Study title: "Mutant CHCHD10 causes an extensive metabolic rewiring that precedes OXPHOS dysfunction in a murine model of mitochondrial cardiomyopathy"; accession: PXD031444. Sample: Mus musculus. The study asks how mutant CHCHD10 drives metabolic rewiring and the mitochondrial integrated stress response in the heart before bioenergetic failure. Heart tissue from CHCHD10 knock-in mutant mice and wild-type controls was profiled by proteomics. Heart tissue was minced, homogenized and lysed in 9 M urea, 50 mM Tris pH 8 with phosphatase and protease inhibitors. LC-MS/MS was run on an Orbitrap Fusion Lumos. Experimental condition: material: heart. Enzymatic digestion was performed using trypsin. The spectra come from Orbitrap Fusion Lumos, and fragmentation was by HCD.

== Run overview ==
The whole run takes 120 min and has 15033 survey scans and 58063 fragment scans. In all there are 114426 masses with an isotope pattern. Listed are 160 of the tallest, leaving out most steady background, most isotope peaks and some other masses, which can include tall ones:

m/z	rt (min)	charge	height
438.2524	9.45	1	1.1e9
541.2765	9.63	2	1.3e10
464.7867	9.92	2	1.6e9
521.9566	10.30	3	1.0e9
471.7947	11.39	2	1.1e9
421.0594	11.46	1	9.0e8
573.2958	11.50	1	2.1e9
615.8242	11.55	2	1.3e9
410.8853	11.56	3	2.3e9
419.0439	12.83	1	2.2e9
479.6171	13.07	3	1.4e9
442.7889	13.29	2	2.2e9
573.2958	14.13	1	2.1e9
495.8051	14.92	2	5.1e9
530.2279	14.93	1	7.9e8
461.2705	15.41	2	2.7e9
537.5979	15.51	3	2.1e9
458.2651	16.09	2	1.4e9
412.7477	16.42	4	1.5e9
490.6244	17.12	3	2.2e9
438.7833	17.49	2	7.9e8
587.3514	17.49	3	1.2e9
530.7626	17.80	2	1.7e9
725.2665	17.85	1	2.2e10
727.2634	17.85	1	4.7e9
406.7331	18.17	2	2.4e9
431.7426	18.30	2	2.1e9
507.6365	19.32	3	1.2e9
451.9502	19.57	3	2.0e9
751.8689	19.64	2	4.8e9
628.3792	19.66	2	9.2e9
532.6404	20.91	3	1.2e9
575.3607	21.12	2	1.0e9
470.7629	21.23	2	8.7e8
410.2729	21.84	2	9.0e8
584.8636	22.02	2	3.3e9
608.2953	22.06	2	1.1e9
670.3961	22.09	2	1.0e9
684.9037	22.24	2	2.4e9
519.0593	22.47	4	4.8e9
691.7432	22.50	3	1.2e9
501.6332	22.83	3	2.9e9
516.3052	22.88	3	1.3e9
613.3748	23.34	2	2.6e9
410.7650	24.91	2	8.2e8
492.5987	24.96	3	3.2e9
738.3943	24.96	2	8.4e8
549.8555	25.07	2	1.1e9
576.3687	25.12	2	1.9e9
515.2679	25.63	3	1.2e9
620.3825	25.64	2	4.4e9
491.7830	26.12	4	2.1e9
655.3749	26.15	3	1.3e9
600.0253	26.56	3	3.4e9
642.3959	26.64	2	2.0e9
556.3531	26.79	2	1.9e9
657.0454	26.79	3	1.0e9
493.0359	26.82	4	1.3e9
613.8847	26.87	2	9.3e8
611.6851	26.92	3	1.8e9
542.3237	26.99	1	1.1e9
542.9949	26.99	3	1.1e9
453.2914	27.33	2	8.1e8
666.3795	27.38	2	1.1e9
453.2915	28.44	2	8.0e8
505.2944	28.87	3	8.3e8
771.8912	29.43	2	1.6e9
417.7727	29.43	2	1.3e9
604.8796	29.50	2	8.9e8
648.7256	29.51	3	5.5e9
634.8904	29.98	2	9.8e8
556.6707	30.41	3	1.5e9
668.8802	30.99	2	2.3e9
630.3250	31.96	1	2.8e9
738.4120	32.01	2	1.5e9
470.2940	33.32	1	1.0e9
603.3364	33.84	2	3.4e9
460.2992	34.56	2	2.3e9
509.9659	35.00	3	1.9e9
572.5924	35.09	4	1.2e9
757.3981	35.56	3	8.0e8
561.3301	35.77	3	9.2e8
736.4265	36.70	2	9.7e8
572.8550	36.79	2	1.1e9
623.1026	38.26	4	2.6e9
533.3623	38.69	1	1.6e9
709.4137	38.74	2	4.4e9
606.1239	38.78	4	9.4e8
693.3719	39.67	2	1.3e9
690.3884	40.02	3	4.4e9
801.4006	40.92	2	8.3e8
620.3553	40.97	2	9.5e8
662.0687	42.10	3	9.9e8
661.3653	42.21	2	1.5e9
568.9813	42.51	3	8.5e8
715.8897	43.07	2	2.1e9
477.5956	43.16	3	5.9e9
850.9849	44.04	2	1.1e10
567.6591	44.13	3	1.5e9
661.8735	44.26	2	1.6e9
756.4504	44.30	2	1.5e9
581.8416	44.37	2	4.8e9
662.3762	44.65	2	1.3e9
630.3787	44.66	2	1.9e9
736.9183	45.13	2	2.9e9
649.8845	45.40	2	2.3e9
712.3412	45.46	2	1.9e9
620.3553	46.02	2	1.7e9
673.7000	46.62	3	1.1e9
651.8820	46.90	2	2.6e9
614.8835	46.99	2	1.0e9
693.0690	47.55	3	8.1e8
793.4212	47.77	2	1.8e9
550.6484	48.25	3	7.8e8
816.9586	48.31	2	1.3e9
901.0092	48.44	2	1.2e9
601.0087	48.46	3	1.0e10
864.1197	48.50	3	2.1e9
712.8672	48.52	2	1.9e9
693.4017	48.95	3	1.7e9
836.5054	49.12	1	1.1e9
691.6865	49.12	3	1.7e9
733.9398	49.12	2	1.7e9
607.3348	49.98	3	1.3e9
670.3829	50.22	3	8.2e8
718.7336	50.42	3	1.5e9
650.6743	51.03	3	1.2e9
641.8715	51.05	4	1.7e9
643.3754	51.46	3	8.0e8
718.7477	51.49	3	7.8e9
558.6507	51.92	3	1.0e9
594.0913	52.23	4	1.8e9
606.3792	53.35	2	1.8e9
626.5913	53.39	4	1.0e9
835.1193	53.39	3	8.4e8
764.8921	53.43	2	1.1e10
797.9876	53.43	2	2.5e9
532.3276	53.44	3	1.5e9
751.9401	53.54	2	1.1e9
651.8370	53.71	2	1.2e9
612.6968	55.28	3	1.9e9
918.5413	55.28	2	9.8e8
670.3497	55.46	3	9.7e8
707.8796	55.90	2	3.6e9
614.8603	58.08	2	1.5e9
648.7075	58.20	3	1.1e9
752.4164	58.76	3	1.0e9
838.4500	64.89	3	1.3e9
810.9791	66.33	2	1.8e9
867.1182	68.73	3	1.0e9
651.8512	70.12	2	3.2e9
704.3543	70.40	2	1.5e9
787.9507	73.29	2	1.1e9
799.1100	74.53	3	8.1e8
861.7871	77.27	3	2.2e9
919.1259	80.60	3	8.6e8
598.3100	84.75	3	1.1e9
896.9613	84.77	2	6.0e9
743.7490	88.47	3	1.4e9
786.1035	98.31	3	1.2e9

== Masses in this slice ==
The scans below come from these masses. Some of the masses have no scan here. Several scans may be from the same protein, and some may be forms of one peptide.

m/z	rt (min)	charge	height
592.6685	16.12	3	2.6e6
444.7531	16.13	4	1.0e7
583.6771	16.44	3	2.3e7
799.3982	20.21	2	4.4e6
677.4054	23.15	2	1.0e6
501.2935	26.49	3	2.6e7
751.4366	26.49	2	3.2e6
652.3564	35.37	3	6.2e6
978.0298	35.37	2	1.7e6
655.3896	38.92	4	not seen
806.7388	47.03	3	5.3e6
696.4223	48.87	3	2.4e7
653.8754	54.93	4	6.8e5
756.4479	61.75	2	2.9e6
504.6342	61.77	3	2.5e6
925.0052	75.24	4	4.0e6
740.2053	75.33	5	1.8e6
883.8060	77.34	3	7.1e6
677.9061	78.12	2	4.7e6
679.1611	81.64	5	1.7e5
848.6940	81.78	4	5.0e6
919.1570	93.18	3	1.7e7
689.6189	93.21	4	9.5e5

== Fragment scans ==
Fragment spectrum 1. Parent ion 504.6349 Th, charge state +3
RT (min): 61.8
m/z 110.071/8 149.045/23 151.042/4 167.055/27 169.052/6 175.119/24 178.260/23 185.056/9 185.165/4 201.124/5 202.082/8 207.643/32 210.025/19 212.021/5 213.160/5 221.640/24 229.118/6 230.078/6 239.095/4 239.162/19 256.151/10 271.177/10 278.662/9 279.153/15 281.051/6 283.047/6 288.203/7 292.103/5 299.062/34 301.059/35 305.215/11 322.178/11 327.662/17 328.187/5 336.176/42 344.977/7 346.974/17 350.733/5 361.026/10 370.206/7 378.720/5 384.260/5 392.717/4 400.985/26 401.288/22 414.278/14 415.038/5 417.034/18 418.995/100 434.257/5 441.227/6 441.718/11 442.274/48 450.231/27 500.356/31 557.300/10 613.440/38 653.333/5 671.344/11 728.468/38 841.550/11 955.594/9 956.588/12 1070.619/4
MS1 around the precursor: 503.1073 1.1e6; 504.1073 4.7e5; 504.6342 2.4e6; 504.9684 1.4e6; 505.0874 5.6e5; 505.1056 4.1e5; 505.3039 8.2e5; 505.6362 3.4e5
ID: [+304.2071]-HN[+0.9840]NLDLVIIR
Reliability: 95%
Competing matches: nothing close
From: Isocitrate dehydrogenase [NAD] subunit, mitochondrial (Idh3b, Q91VA7)
What each peak is: immonium H = 110.071 | y1 = 175.119 | internal LV-CO = 185.165 | internal LD-CO = 201.124 | internal N[+0.9840]N-CO = 202.082 | internal LV = 213.160 | b1(2+) = 221.640 | internal LD = 229.118 | internal N[+0.9840]N = 230.078 | y2-NH3 = 271.177 | b2(2+) = 279.153 | y2 = 288.203 | intact tag = 305.215 | b3-NH3(2+) = 327.662 | internal DLV = 328.187 | b3(2+) = 336.176 | y3-NH3 = 384.260 | b4(2+) = 392.717 | y3 = 401.288 | a1 = 414.278 | b5-H2O(2+) = 441.227 | b5-NH3(2+) = 441.718 | b1 = 442.274 | b5(2+) = 450.231 | y4 = 500.356 | b2 = 557.300 | y5 = 613.440 | b3-H2O = 653.333 | b3 = 671.344 | y6 = 728.468 | y7 = 841.550 | y8 = 955.594 | y9 = 1070.619

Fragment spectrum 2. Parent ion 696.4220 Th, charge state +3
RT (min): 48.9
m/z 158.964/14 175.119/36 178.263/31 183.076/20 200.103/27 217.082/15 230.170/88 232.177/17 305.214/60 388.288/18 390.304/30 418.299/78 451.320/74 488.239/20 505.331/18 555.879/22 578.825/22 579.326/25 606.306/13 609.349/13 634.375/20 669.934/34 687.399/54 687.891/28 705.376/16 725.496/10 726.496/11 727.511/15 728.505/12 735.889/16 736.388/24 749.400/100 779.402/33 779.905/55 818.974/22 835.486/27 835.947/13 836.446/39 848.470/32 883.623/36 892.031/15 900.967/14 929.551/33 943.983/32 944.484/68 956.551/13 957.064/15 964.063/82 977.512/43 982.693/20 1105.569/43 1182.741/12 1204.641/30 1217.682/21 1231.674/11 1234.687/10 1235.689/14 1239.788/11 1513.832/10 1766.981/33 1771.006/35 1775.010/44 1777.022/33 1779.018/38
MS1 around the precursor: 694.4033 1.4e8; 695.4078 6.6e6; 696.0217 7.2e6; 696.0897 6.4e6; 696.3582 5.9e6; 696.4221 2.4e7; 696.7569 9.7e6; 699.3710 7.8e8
ID: [+304.2071]-LSEDVEQVK[+304.2071]K[+304.2071]
Reliability: 99%
Competing matches: nothing close
From: Syntaxin-1B (Stx1b, P61264)
What each peak is: intact tag = 305.214 | a1 = 390.304 | b1 = 418.299 | y1 = 451.320 | b2 = 505.331 | y4(2+) = 555.879 | b3 = 634.375 | y6(2+) = 669.934 | b4 = 749.400 | b9(2+) = 818.974 | y9(2+) = 835.486 | b5 = 848.470 | y2 = 883.623 | b6 = 977.512 | y3 = 982.693 | b7 = 1105.569 | b8 = 1204.641 | y5 = 1239.788

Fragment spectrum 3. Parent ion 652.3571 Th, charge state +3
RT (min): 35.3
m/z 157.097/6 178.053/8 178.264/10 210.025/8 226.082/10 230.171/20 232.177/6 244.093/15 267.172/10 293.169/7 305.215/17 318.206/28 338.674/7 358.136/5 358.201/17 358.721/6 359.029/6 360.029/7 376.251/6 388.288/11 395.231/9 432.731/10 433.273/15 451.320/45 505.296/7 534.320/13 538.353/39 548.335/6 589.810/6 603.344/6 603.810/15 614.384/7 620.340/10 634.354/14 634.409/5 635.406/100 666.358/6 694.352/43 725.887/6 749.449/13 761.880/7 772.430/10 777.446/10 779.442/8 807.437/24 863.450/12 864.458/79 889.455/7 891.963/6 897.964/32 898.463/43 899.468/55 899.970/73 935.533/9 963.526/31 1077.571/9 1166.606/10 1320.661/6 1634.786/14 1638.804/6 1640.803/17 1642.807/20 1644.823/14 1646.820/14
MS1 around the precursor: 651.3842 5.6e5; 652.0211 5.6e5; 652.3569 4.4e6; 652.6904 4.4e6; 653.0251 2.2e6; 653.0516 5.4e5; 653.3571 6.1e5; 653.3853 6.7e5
ID: [+304.2071]-QTC[+57.0215]LGVNENPSK[+304.2071]
Reliability: 99%
Competing matches: nothing close
From: Protein phosphatase 1 regulatory subunit 3A (Ppp1r3a, Q99MR9)
What each peak is: internal GV = 157.097 | internal NE-H2O = 226.082 | internal NE = 244.093 | intact tag = 305.215 | y3(2+) = 318.206 | internal NEN = 358.136 | b1 = 433.273 | y1 = 451.320 | b2 = 534.320 | y2 = 538.353 | y3 = 635.406 | a3 = 666.358 | b3 = 694.352 | y4 = 749.449 | a4 = 779.442 | b4 = 807.437 | b5 = 864.458 | a6 = 935.533 | b6 = 963.526 | b7 = 1077.571 | b9 = 1320.661

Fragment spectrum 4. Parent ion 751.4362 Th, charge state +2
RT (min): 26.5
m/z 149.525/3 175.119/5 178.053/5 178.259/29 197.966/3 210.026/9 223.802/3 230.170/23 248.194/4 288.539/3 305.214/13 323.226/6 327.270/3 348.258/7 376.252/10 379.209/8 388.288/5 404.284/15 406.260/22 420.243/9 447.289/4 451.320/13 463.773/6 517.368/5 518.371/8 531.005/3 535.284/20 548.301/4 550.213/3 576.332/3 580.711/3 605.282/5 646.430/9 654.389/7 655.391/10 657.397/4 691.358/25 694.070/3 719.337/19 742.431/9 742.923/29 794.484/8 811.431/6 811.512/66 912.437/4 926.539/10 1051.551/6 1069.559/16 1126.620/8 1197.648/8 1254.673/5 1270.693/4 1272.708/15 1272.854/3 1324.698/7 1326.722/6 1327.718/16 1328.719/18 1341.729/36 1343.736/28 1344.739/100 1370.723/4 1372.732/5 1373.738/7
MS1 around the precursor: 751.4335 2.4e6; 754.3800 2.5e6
ID: [+304.2071]-AAEDGFRK[+304.2071]
Reliability: 95%
Competing matches: nothing close
From: Protein kinase C and casein kinase II substrate protein 3 (Pacsin3, Q99JB8)
What each peak is: intact tag = 305.214 | a1 = 348.258 | b1 = 376.252 | y4(2+) = 406.260 | b2 = 447.289 | y1 = 451.320 | y5(2+) = 463.773 | b3 = 576.332 | b4 = 691.358 | p-H2O(2+) = 742.431 | p-NH3(2+) = 742.923 | y4-NH3 = 794.484 | y4 = 811.512 | y5 = 926.539 | b7 = 1051.551 | y7 = 1126.620

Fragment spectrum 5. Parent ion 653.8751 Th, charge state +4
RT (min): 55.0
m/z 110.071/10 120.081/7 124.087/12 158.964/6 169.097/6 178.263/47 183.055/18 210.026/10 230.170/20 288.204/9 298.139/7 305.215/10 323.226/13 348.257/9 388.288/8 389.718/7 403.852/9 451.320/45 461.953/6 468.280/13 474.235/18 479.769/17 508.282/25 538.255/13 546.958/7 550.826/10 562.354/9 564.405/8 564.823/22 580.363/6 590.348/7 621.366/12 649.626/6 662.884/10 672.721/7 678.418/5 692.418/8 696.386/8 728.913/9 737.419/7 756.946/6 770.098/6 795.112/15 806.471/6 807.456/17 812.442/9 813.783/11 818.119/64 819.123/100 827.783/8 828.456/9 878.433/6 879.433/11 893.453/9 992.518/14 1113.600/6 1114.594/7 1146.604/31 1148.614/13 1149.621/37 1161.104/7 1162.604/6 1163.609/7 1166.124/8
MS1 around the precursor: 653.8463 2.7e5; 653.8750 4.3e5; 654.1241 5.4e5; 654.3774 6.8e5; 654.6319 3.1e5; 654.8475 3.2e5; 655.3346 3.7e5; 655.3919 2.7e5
ID: [+304.2071]-YEVFRTEEEEK[+304.2071]IK[+304.2071]
Reliability: 90%
Competing matches: nothing close
From: Ubiquitin carboxyl-terminal hydrolase isozyme L3 (Uchl3, Q9JKB1) (or a close relative)
What each peak is: immonium F = 120.081 | intact tag = 305.215 | y1 = 451.320 | y6(3+) = 461.953 | b1 = 468.280 | y2 = 564.405 | p-NH3(4+) = 649.626 | y11(3+) = 672.721 | y6(2+) = 692.418 | b3 = 696.386 | y7(2+) = 756.946 | y8(2+) = 807.456

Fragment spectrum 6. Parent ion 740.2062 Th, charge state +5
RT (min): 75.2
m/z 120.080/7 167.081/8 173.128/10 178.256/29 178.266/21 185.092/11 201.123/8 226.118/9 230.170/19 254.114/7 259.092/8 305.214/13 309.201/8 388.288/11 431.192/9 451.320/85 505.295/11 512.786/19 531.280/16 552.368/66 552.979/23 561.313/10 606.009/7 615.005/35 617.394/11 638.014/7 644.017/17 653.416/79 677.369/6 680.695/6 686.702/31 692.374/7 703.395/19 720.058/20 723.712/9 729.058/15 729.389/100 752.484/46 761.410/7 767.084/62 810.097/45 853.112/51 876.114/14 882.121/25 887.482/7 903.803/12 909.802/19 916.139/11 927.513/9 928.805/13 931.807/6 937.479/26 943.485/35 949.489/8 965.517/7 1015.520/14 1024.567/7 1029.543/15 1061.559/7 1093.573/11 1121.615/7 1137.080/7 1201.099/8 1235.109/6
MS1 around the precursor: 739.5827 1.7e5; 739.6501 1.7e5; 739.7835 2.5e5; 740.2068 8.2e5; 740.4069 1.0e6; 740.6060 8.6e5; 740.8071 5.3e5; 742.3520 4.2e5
ID: [+304.2071]-NREELDK[+304.2071]YWSQQIEESTTVVTTK[+304.2071]
Reliability: 99%
Competing matches: nothing close
From: Keratin, type I cytoskeletal 18 (Krt18, P05784) (or a close relative)
What each peak is: internal TV-CO = 173.128 | internal TV = 201.123 | internal EE = 259.092 | intact tag = 305.214 | y1 = 451.320 | b6(2+) = 531.280 | y2 = 552.368 | b8(3+) = 552.979 | b9(3+) = 615.005 | b10(3+) = 644.017 | y3 = 653.416 | b11(3+) = 686.702 | b12(3+) = 729.389 | y4 = 752.484 | b13(3+) = 767.084 | b14(3+) = 810.097 | b15(3+) = 853.112 | b16(3+) = 882.121 | b18(3+) = 949.489 | b10(2+) = 965.517 | b11(2+) = 1029.543 | b6 = 1061.559 | b12(2+) = 1093.573
Probable co-eluting peptide: [+304.2071]-AEPTPSPQFPFADM[+15.9949]PPPDTYK[+304.2071] (4+), giving b2 = 505.295 | b4 = 703.395 | b6 = 887.482 | y5 = 927.513 | y6 = 1024.567 | y7 = 1121.615

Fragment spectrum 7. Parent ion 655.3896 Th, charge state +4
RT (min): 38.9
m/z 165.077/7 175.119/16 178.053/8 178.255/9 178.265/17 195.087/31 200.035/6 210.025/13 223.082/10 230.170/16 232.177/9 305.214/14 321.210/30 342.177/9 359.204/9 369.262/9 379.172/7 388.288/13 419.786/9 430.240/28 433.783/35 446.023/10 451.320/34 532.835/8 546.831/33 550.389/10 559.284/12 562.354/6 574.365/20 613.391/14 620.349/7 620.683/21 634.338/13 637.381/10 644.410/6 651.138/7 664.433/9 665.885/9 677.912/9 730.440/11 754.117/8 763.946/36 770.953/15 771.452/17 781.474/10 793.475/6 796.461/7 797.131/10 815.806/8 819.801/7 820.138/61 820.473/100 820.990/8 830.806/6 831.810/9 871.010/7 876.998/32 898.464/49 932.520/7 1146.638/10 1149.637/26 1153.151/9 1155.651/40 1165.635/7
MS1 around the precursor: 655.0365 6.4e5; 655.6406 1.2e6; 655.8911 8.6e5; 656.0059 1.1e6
ID: [+304.2071]-K[+304.2071]EPEPVK[+304.2071]PLEEAPSR
Reliability: 99%
Competing matches: nothing close
From: Protein phosphatase 1 regulatory subunit 3A (Ppp1r3a, Q99MR9)
What each peak is: y1 = 175.119 | intact tag = 305.214 | y3-NH3 = 342.177 | y3 = 359.204 | b1(2+) = 369.262 | y4 = 430.240 | b2(2+) = 433.783 | b4(2+) = 546.831 | y5 = 559.284 | b7(3+) = 574.365 | b9(3+) = 644.410 | p-NH3(4+) = 651.138 | y9(2+) = 665.885 | b11(3+) = 730.440 | b12(3+) = 754.117 | y11(2+) = 763.946 | y13(2+) = 876.998 | y8 = 898.464

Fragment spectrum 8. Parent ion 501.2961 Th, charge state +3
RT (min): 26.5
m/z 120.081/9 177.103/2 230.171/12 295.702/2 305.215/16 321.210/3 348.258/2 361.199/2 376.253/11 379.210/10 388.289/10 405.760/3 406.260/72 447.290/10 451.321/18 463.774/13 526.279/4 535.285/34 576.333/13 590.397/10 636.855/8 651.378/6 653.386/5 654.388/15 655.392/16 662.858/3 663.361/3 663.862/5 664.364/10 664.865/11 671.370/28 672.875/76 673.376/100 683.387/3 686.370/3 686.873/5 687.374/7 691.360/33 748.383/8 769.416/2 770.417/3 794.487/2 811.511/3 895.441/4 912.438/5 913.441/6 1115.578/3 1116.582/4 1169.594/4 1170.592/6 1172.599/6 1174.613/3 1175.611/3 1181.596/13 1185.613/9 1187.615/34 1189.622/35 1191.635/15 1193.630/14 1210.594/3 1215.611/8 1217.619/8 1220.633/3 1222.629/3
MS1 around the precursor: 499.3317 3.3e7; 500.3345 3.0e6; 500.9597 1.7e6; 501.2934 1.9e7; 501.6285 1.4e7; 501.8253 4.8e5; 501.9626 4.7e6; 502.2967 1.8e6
The same neutral mass as scan 4, in a different charge state and at about the same time. Recurring here: that scan's b1, b2, b3, b4, y1, y4, y4(2+) and y5(2+).
ID: [+304.2071]-AAEDGFRK[+304.2071]
Reliability: 90%
Competing matches: nothing close
From: Protein kinase C and casein kinase II substrate protein 3 (Pacsin3, Q99JB8)
What each peak is: immonium F = 120.081 | y2-NH3(2+) = 295.702 | intact tag = 305.215 | a1 = 348.258 | internal GFR = 361.199 | b1 = 376.253 | y4(2+) = 406.260 | b2 = 447.290 | y1 = 451.321 | y5(2+) = 463.774 | b7(2+) = 526.279 | b3 = 576.333 | y2-NH3 = 590.397 | a4 = 663.361 | b4 = 691.360 | b5 = 748.383 | y4-NH3 = 794.487 | y4 = 811.511

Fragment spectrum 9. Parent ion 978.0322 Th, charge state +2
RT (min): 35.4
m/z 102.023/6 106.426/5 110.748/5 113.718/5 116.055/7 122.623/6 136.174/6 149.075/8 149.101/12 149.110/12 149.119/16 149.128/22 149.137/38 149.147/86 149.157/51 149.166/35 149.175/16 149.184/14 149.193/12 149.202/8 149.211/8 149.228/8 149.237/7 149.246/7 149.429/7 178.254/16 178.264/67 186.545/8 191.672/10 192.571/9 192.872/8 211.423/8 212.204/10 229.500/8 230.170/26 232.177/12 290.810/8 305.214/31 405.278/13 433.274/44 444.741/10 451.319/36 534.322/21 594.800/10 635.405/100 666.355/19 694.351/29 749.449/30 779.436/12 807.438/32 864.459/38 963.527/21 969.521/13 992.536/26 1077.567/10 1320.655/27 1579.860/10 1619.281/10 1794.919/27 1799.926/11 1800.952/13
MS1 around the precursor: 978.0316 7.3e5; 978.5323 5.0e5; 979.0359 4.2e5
The same neutral mass as scan 3, at another charge and at about the same time. Shared peaks include scan 3's b4, b5, b6, b7, b9, y1, y3 and y4.
ID: [+304.2071]-QTC[+57.0215]LGVNENPSK[+304.2071]
Reliability: 99%
Competing matches: nothing close
From: Protein phosphatase 1 regulatory subunit 3A (Ppp1r3a, Q99MR9)
What each peak is: intact tag = 305.214 | a1 = 405.278 | b1 = 433.274 | y1 = 451.319 | b2 = 534.322 | y3 = 635.405 | a3 = 666.355 | b3 = 694.351 | y4 = 749.449 | a4 = 779.436 | b4 = 807.438 | b5 = 864.459 | b6 = 963.527 | p-NH3(2+) = 969.521 | y6 = 992.536 | b7 = 1077.567 | b9 = 1320.655

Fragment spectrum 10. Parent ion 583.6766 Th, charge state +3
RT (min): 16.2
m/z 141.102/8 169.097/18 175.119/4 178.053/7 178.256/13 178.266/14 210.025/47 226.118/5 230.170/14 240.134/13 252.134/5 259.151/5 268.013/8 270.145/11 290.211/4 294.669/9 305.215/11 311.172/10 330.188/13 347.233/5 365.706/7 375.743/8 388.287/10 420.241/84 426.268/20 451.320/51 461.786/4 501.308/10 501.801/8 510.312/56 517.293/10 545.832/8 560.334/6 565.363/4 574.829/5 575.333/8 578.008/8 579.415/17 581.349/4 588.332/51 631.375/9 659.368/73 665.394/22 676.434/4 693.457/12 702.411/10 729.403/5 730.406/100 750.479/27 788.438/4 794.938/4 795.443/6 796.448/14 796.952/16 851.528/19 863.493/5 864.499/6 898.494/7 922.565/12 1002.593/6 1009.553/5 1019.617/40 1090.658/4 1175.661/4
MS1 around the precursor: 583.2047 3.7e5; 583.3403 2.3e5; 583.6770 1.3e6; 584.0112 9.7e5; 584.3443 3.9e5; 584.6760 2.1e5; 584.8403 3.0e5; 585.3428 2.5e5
ID: [+304.2071]-DPAAFAPILNFLR
Reliability: 50%
Competing matches: [+304.2071]-DPAAAFPILNFLR (confidence 25%)
Two adjacent residues could be the other way round.
From: BTB/POZ domain-containing protein KCTD3 (Kctd3, Q8BFX3), if the peptide is right
What each peak is (first sequence): y1 = 175.119 | internal PAA = 240.134 | intact tag = 305.215 | b1 = 420.241 | b2 = 517.293 | y9(2+) = 545.832 | a3 = 560.334 | p-NH3(3+) = 578.008 | y10(2+) = 581.349 | b3 = 588.332 | a4 = 631.375 | b4 = 659.368 | y12(2+) = 665.394 | b5-H2O = 788.438 | y9 = 1090.658

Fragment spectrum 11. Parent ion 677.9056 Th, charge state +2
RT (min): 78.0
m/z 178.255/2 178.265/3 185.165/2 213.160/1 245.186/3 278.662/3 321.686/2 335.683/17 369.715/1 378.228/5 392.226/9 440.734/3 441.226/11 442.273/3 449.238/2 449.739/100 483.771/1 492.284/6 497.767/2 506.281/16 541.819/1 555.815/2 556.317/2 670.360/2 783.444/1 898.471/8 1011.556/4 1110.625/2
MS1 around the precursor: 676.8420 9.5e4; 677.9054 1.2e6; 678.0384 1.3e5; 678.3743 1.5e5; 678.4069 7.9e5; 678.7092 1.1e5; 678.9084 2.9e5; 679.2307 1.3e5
ID: [+304.2071]-HNNLDLVII
Reliability: 99%
Competing matches: nothing close
From: Isocitrate dehydrogenase [NAD] subunit, mitochondrial (Idh3b, Q91VA7)
What each peak is: internal LV-CO = 185.165 | internal LV = 213.160 | y2 = 245.186 | b4(2+) = 392.226 | b5-H2O(2+) = 440.734 | b5-NH3(2+) = 441.226 | b1 = 442.273 | b5(2+) = 449.739 | b6-NH3(2+) = 497.767 | b6(2+) = 506.281 | b7(2+) = 555.815 | b2 = 556.317 | b3 = 670.360 | b4 = 783.444 | b5 = 898.471 | b6 = 1011.556 | b7 = 1110.625

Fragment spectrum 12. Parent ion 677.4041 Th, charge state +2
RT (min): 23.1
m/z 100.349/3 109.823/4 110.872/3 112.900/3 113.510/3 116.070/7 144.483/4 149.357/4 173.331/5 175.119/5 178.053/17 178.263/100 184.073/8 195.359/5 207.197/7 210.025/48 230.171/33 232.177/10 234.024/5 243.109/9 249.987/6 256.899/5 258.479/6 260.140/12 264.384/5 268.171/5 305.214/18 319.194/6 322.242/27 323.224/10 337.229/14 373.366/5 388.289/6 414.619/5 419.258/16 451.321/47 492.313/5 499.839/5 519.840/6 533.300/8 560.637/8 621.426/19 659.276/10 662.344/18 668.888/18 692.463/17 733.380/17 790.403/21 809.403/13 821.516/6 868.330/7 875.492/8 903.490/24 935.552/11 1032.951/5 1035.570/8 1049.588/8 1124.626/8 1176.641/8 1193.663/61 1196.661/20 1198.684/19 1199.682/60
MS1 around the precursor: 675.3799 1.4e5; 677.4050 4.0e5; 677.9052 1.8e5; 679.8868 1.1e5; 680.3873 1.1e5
ID: [+304.2071]-NNEAGIK[+304.2071]
Reliability: 99%
Competing matches: nothing close
From: Protein phosphatase 1 regulatory subunit 3A (Ppp1r3a, Q99MR9)
What each peak is: intact tag = 305.214 | b1 = 419.258 | y1 = 451.321 | b2 = 533.300 | y3 = 621.426 | b3 = 662.344 | p-NH3(2+) = 668.888 | y4 = 692.463 | b4 = 733.380 | b5 = 790.403 | a6 = 875.492 | b6 = 903.490 | y6 = 935.552

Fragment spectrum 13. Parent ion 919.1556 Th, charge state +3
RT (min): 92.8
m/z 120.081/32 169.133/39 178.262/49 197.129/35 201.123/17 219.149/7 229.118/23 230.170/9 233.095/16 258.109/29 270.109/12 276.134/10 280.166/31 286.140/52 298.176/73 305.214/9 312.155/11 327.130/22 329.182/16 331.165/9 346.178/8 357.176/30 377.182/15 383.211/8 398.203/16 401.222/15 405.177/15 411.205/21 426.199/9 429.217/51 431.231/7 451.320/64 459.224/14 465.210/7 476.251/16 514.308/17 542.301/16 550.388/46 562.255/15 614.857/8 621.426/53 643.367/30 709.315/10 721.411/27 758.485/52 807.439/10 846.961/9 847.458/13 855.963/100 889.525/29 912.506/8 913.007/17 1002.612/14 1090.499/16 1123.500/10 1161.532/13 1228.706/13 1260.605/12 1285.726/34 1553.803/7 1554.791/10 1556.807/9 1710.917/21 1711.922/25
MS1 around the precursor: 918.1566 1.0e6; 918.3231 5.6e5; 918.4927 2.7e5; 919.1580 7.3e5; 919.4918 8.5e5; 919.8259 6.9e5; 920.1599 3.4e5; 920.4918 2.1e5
ID: VEGAFPVTMLPGDGVGPELMHAVK[+304.2071]
Reliability: 99%
Competing matches: nothing close
From: Isocitrate dehydrogenase [NAD] subunit, mitochondrial (Idh3b, Q91VA7)
What each peak is: immonium F = 120.081 | internal PV-CO = 169.133 | internal PV = 197.129 | a2 = 201.123 | b2 = 229.118 | internal TM = 233.095 | internal EGA = 258.109 | internal PGD = 270.109 | internal GAF = 276.134 | internal PVT-H2O = 280.166 | b3 = 286.140 | internal PVT = 298.176 | intact tag = 305.214 | internal PGDG = 327.130 | a4 = 329.182 | internal TML = 346.178 | b4 = 357.176 | internal EGAF = 405.177 | internal PGDGV = 426.199 | internal PVTM = 429.217 | y1 = 451.320 | internal PVTML = 542.301 | y2 = 550.388 | y8(2+) = 614.857 | y3 = 621.426 | y9(2+) = 643.367 | y11(2+) = 721.411 | y4 = 758.485 | y13(2+) = 807.439 | y14-H2O(2+) = 846.961 | y14-H2O(2+)+i = 847.458 | y14(2+) = 855.963 | y5 = 889.525 | y15(2+) = 912.506 | y6 = 1002.612 | y8 = 1228.706 | y9 = 1285.726 | y14 = 1710.917 | y14+i = 1711.922

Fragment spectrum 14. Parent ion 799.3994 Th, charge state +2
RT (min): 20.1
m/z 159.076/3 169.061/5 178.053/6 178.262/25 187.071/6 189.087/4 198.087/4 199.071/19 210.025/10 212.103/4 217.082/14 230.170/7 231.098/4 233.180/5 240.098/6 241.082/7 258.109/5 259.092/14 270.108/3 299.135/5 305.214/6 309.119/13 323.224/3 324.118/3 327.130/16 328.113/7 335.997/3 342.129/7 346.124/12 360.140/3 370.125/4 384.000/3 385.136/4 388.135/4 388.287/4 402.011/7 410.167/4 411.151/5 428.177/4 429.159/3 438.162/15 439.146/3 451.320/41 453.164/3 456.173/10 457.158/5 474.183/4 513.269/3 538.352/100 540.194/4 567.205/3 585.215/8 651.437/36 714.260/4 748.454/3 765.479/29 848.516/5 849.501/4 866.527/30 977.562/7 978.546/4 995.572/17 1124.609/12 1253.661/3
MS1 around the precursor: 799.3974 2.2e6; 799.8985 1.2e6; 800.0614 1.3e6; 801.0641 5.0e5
ID: EGASEEETNLSK[+304.2071]
Reliability: 99%
Competing matches: nothing close
From: Carboxylesterase 1C (Ces1c, P23953)
What each peak is: a2 = 159.076 | b2-H2O = 169.061 | b2 = 187.071 | internal SE-CO = 189.087 | internal SE-H2O = 199.071 | internal SE = 217.082 | internal ET = 231.098 | b3-H2O = 240.098 | internal EE-H2O = 241.082 | b3 = 258.109 | internal EE = 259.092 | intact tag = 305.214 | b4-H2O = 327.130 | internal SEE-H2O = 328.113 | internal EET-H2O = 342.129 | internal SEE = 346.124 | internal EET = 360.140 | internal EEE-H2O = 370.125 | internal EEE = 388.135 | y1 = 451.320 | b5-H2O = 456.173 | b5 = 474.183 | y2 = 538.352 | b6-H2O = 585.215 | y3 = 651.437 | b7-H2O = 714.260 | y4-NH3 = 748.454 | y4 = 765.479 | y5-H2O = 848.516 | y5-NH3 = 849.501 | y5 = 866.527 | y6-H2O = 977.562 | y6-NH3 = 978.546 | y6 = 995.572 | y7 = 1124.609 | y8 = 1253.661

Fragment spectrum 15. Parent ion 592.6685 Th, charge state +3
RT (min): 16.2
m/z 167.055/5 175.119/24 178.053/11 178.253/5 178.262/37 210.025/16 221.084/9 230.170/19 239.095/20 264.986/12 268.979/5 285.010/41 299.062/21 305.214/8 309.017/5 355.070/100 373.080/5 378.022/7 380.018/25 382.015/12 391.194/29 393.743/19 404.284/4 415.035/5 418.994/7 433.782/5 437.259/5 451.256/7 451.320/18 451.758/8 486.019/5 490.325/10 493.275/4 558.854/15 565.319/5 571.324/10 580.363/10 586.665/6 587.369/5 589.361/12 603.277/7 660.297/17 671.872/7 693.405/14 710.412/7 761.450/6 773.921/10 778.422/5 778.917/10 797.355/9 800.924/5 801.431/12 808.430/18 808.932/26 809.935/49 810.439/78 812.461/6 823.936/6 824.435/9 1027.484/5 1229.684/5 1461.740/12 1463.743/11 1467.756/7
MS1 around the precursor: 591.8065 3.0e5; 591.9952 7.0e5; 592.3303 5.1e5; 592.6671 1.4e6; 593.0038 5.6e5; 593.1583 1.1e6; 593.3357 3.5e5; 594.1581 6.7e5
ID: [+304.2071]-EK[+304.2071]LHGPDSER
Reliability: 99%
Competing matches: nothing close
From: Protein kinase C and casein kinase II substrate protein 3 (Pacsin3, Q99JB8)
What each peak is: y1 = 175.119 | intact tag = 305.214 | y3 = 391.194 | b2(2+) = 433.782 | b3(2+) = 490.325 | b4(2+) = 558.854 | p-H2O(3+) = 586.665 | b5(2+) = 587.369 | y5 = 603.277 | y6 = 660.297 | y9(2+) = 671.872 | b7(2+) = 693.405 | y7 = 797.355

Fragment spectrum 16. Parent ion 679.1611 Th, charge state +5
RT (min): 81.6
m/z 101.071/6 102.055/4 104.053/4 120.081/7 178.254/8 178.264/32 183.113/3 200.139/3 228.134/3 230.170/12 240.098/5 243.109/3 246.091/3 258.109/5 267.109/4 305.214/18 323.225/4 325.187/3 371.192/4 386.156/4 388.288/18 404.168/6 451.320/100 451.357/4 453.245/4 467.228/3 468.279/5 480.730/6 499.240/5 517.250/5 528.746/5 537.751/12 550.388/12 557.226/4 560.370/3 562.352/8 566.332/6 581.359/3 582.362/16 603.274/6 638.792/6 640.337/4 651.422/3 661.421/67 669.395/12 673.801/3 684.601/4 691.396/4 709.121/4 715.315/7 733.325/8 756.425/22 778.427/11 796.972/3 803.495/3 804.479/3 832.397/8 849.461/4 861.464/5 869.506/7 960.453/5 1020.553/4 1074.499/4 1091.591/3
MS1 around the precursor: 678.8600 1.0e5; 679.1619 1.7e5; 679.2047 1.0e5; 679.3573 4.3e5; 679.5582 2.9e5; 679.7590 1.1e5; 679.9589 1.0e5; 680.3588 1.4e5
ID: EHHLSEVQNMASEEK[+304.2071]LEQVLSSMK[+304.2071]
Reliability: 90%
Competing matches: nothing close
From: Isocitrate dehydrogenase [NAD] subunit, mitochondrial (Idh3b, Q91VA7)
What each peak is: immonium Q = 101.071 | a1 = 102.055 | immonium M = 104.053 | internal VQ-CO = 200.139 | internal VQ = 228.134 | internal EQ-H2O = 240.098 | internal QN = 243.109 | internal NM = 246.091 | internal EQ = 258.109 | b2 = 267.109 | intact tag = 305.214 | internal LEQ = 371.192 | b3-H2O = 386.156 | b3 = 404.168 | y1 = 451.320 | internal HLSE = 467.228 | b8(2+) = 480.730 | b4-H2O = 499.240 | b4 = 517.250 | b9-H2O(2+) = 528.746 | b9(2+) = 537.751 | internal EK[+304.2071] = 562.352 | y2 = 582.362 | b10(2+) = 603.274 | b11(2+) = 638.792 | y3 = 669.395 | b12-NH3(2+) = 673.801 | internal EEK[+304.2071] = 691.396 | b6-H2O = 715.315 | b6 = 733.325 | y4 = 756.425 | internal SEEK[+304.2071] = 778.427 | internal K[+304.2071]LEQ = 803.495 | internal EEK[+304.2071]L = 804.479 | b7 = 832.397 | y5 = 869.506 | b8 = 960.453 | b9 = 1074.499

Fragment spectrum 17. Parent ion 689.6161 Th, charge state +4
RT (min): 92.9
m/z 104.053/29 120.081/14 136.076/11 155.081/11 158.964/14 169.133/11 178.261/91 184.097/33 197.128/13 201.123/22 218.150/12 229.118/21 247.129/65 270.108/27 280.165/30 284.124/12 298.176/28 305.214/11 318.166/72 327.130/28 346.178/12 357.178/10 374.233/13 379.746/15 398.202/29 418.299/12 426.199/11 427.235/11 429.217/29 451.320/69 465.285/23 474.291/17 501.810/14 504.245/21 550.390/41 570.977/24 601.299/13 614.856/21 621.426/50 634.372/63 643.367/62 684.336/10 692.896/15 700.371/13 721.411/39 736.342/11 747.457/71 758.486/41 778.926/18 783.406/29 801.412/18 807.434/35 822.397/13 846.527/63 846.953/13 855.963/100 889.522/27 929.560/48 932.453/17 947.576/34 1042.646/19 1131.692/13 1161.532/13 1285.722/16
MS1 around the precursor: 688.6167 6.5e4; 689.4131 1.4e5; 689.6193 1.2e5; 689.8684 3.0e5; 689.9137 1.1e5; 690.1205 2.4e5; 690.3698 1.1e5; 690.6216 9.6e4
The same neutral mass as scan 13, at another charge and at about the same time. Recurring here: that scan's y4, y5, y8(2+), y9, y9(2+), y11(2+), y13(2+) and y14(2+).
ID: VEGAFPVTMLPGDGVGPELMHAVK[+304.2071]
Reliability: 99%
Competing matches: nothing close
From: Isocitrate dehydrogenase [NAD] subunit, mitochondrial (Idh3b, Q91VA7)
What each peak is: immonium M = 104.053 | immonium F = 120.081 | internal PG = 155.081 | internal PV-CO = 169.133 | internal PV = 197.128 | a2 = 201.123 | b2 = 229.118 | internal PGD = 270.108 | internal PVT-H2O = 280.165 | internal GPE = 284.124 | internal PVT = 298.176 | intact tag = 305.214 | internal PGDG = 327.130 | internal TML = 346.178 | b4 = 357.178 | y4(2+) = 379.746 | internal PGDGV = 426.199 | internal PVTM = 429.217 | y1 = 451.320 | y6(2+) = 501.810 | b5 = 504.245 | y2 = 550.390 | y14(3+) = 570.977 | b6 = 601.299 | y8(2+) = 614.856 | y3 = 621.426 | y9(2+) = 643.367 | y10(2+) = 692.896 | b7 = 700.371 | y11(2+) = 721.411 | y4 = 758.486 | y12(2+) = 778.926 | b8-H2O = 783.406 | b8 = 801.412 | y13(2+) = 807.434 | y14-H2O(2+) = 846.953 | y14(2+) = 855.963 | y5 = 889.522 | b9 = 932.453 | y9 = 1285.722

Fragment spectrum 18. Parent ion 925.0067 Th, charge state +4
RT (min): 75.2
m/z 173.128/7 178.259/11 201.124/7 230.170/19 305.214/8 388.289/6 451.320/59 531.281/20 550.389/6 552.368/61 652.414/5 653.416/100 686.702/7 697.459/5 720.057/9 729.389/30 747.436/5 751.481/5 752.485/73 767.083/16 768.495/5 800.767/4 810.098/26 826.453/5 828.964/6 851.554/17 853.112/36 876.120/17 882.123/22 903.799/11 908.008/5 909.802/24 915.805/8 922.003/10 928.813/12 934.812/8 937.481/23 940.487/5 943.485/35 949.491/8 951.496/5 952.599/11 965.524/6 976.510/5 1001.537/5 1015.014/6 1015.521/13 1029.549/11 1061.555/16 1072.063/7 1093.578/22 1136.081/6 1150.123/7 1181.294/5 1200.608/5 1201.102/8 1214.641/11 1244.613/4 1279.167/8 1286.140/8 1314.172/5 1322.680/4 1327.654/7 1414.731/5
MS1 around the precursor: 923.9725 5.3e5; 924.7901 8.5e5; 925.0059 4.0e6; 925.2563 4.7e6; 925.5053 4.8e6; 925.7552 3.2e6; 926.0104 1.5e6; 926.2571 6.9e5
The same neutral mass as scan 6, at another charge and at about the same time. The peaks in common include scan 6's b14(3+), b15(3+), b16(3+), b18(3+), y1, y2, y3 and y4.
ID: [+304.2071]-NREELDK[+304.2071]YWSQQIEESTTVVTTK[+304.2071]
Reliability: 99%
Competing matches: nothing close
From: Keratin, type I cytoskeletal 18 (Krt18, P05784) (or a close relative)
What each peak is: internal TV-CO = 173.128 | internal TV = 201.124 | intact tag = 305.214 | y1 = 451.320 | b6(2+) = 531.281 | y2 = 552.368 | y3 = 653.416 | b11(3+) = 686.702 | b12(3+) = 729.389 | b7(2+) = 747.436 | y4 = 752.485 | b13(3+) = 767.083 | b14(3+) = 810.098 | b8(2+) = 828.964 | y5 = 851.554 | b15(3+) = 853.112 | b16(3+) = 882.123 | b17(3+) = 915.805 | b9(2+) = 922.003 | b18(3+) = 949.491 | y6 = 952.599 | b10(2+) = 965.524 | b11(2+) = 1029.549 | b6 = 1061.555 | b12(2+) = 1093.578 | b13(2+) = 1150.123 | b14(2+) = 1214.641 | b15(2+) = 1279.167 | b16-NH3(2+) = 1314.172 | b16(2+) = 1322.680 | b18-H2O(2+) = 1414.731

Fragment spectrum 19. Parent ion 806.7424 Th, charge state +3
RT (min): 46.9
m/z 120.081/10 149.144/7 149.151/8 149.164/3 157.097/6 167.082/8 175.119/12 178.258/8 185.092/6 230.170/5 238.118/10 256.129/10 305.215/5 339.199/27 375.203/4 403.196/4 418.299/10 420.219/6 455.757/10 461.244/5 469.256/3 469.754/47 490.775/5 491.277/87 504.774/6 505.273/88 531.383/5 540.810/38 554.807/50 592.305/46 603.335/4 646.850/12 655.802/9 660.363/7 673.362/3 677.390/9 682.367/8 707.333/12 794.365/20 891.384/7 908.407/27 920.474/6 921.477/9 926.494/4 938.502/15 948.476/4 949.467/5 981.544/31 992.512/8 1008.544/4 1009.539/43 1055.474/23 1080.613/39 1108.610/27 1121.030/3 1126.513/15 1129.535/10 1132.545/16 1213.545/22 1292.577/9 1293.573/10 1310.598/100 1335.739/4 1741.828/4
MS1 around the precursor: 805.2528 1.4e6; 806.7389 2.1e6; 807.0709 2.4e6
ID: [+304.2071]-RTDFNAVPSAFNSDTASASR
Reliability: 99%
Competing matches: nothing close
From: Protein phosphatase 1 regulatory subunit 3A (Ppp1r3a, Q99MR9)
What each peak is: immonium F = 120.081 | internal PS-CO = 157.097 | internal PS-H2O = 167.082 | y1 = 175.119 | internal PS = 185.092 | internal PSA-H2O = 238.118 | internal PSA = 256.129 | intact tag = 305.215 | b3(2+) = 339.199 | y4-NH3 = 403.196 | y4 = 420.219 | b5-NH3(2+) = 461.244 | b5(2+) = 469.754 | b6(2+) = 505.273 | b7(2+) = 554.807 | y6 = 592.305 | b8(2+) = 603.335 | b9(2+) = 646.850 | y13(2+) = 655.802 | b3-NH3 = 660.363 | b10-H2O(2+) = 673.362 | b3 = 677.390 | b10(2+) = 682.367 | y7 = 707.333 | y8 = 794.365 | y9-NH3 = 891.384 | y9 = 908.407 | b5-NH3 = 921.477 | b5 = 938.502 | a6 = 981.544 | b6-NH3 = 992.512 | b6 = 1009.539 | y10 = 1055.474 | a7 = 1080.613 | b7 = 1108.610 | y11 = 1126.513 | y12 = 1213.545 | y13-H2O = 1292.577 | y13-NH3 = 1293.573 | y13 = 1310.598 | y17 = 1741.828

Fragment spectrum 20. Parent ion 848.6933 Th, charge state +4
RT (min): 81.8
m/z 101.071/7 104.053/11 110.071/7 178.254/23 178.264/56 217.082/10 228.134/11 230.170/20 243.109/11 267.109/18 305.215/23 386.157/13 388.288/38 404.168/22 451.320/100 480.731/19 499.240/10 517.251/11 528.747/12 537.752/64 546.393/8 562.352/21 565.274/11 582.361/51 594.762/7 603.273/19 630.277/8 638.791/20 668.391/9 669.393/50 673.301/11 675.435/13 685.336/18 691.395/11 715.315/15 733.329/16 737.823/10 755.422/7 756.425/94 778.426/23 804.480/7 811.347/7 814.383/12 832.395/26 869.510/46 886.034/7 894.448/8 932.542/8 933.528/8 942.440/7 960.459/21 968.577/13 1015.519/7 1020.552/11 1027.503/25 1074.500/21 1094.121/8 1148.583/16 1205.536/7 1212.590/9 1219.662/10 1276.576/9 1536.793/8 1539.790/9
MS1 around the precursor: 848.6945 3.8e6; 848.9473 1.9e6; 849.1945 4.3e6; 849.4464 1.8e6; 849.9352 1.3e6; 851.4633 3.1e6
Same neutral mass as scan 16, at another charge and at about the same time. The peaks in common include that scan's b9(2+), b10(2+), b11(2+), y1, y2, y3, y4 and y5.
ID: EHHLSEVQNMASEEK[+304.2071]LEQVLSSMK[+304.2071]
Reliability: 99%
Competing matches: nothing close
From: Isocitrate dehydrogenase [NAD] subunit, mitochondrial (Idh3b, Q91VA7)
What each peak is: immonium Q = 101.071 | immonium M = 104.053 | immonium H = 110.071 | internal SE = 217.082 | internal VQ = 228.134 | internal QN = 243.109 | b2 = 267.109 | intact tag = 305.215 | b3-H2O = 386.157 | b3 = 404.168 | y1 = 451.320 | b8(2+) = 480.731 | b4-H2O = 499.240 | b4 = 517.251 | b9-H2O(2+) = 528.747 | b9(2+) = 537.752 | internal K[+304.2071]L = 546.393 | internal EK[+304.2071] = 562.352 | y2 = 582.361 | b10-NH3(2+) = 594.762 | b10(2+) = 603.273 | b11-NH3(2+) = 630.277 | b11(2+) = 638.791 | y3 = 669.393 | b12-H2O(2+) = 673.301 | internal EK[+304.2071]L = 675.435 | b15(3+) = 685.336 | internal EEK[+304.2071] = 691.395 | b6-H2O = 715.315 | b6 = 733.329 | b13-H2O(2+) = 737.823 | y4 = 756.425 | internal SEEK[+304.2071] = 778.426 | internal EEK[+304.2071]L = 804.480 | b14(2+) = 811.347 | b7-H2O = 814.383 | b7 = 832.395 | y5 = 869.510 | y10(2+) = 886.034 | b8-H2O = 942.440 | b8 = 960.459 | y6 = 968.577 | b15(2+) = 1027.503 | b9 = 1074.500 | y14(2+) = 1094.121 | b10 = 1205.536 | b18(2+) = 1212.590 | b11 = 1276.576

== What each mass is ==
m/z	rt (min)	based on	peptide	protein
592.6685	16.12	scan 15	[+304.2071]-EK[+304.2071]LHGPDSER	Pacsin3
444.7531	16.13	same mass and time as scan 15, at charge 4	[+304.2071]-EK[+304.2071]LHGPDSER	Pacsin3
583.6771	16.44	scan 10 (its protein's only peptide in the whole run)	[+304.2071]-DPAAFAPILNFLR (uncertain)	Kctd3, if the peptide is right (rests on one peptide)
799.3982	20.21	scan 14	EGASEEETNLSK[+304.2071]	Ces1c
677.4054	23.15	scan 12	[+304.2071]-NNEAGIK[+304.2071]	Ppp1r3a
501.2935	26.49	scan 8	[+304.2071]-AAEDGFRK[+304.2071]	Pacsin3
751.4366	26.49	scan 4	[+304.2071]-AAEDGFRK[+304.2071]	Pacsin3
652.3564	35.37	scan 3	[+304.2071]-QTC[+57.0215]LGVNENPSK[+304.2071]	Ppp1r3a
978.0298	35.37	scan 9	[+304.2071]-QTC[+57.0215]LGVNENPSK[+304.2071]	Ppp1r3a
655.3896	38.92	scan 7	[+304.2071]-K[+304.2071]EPEPVK[+304.2071]PLEEAPSR	Ppp1r3a
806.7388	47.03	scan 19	[+304.2071]-RTDFNAVPSAFNSDTASASR	Ppp1r3a
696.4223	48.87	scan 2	[+304.2071]-LSEDVEQVK[+304.2071]K[+304.2071]	Stx1b
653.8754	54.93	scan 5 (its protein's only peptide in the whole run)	[+304.2071]-YEVFRTEEEEK[+304.2071]IK[+304.2071]	Uchl3 (or a close relative) (rests on one peptide)
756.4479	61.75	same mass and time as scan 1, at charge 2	[+304.2071]-HN[+0.9840]NLDLVIIR	Idh3b
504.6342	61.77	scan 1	[+304.2071]-HN[+0.9840]NLDLVIIR	Idh3b
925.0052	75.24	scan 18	[+304.2071]-NREELDK[+304.2071]YWSQQIEESTTVVTTK[+304.2071]	Krt18 (or a close relative)
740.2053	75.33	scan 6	[+304.2071]-NREELDK[+304.2071]YWSQQIEESTTVVTTK[+304.2071]	Krt18 (or a close relative)
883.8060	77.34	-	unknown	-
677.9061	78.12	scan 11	[+304.2071]-HNNLDLVII	Idh3b
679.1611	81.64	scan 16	EHHLSEVQNMASEEK[+304.2071]LEQVLSSMK[+304.2071]	Idh3b
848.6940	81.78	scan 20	EHHLSEVQNMASEEK[+304.2071]LEQVLSSMK[+304.2071]	Idh3b
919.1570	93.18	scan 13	VEGAFPVTMLPGDGVGPELMHAVK[+304.2071]	Idh3b
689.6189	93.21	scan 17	VEGAFPVTMLPGDGVGPELMHAVK[+304.2071]	Idh3b

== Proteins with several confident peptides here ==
- Scans 1, 11, 13, 16, 17 and 20: 4 peptides of Isocitrate dehydrogenase [NAD] subunit, mitochondrial (Idh3b, Q91VA7). These scans cover residues 44-67, 81-104 and 154-163 of its 384 residues.
- Scans 3, 7, 9, 12 and 19: 4 peptides of Protein phosphatase 1 regulatory subunit 3A (Ppp1r3a, Q99MR9). These scans cover residues 237-251, 462-468, 506-517 and 868-887 of its 1089 residues.
- Scans 4, 8 and 15: 2 peptides of Protein kinase C and casein kinase II substrate protein 3 (Pacsin3, Q99JB8). These scans cover residues 100-109 and 131-138 of its 424 residues.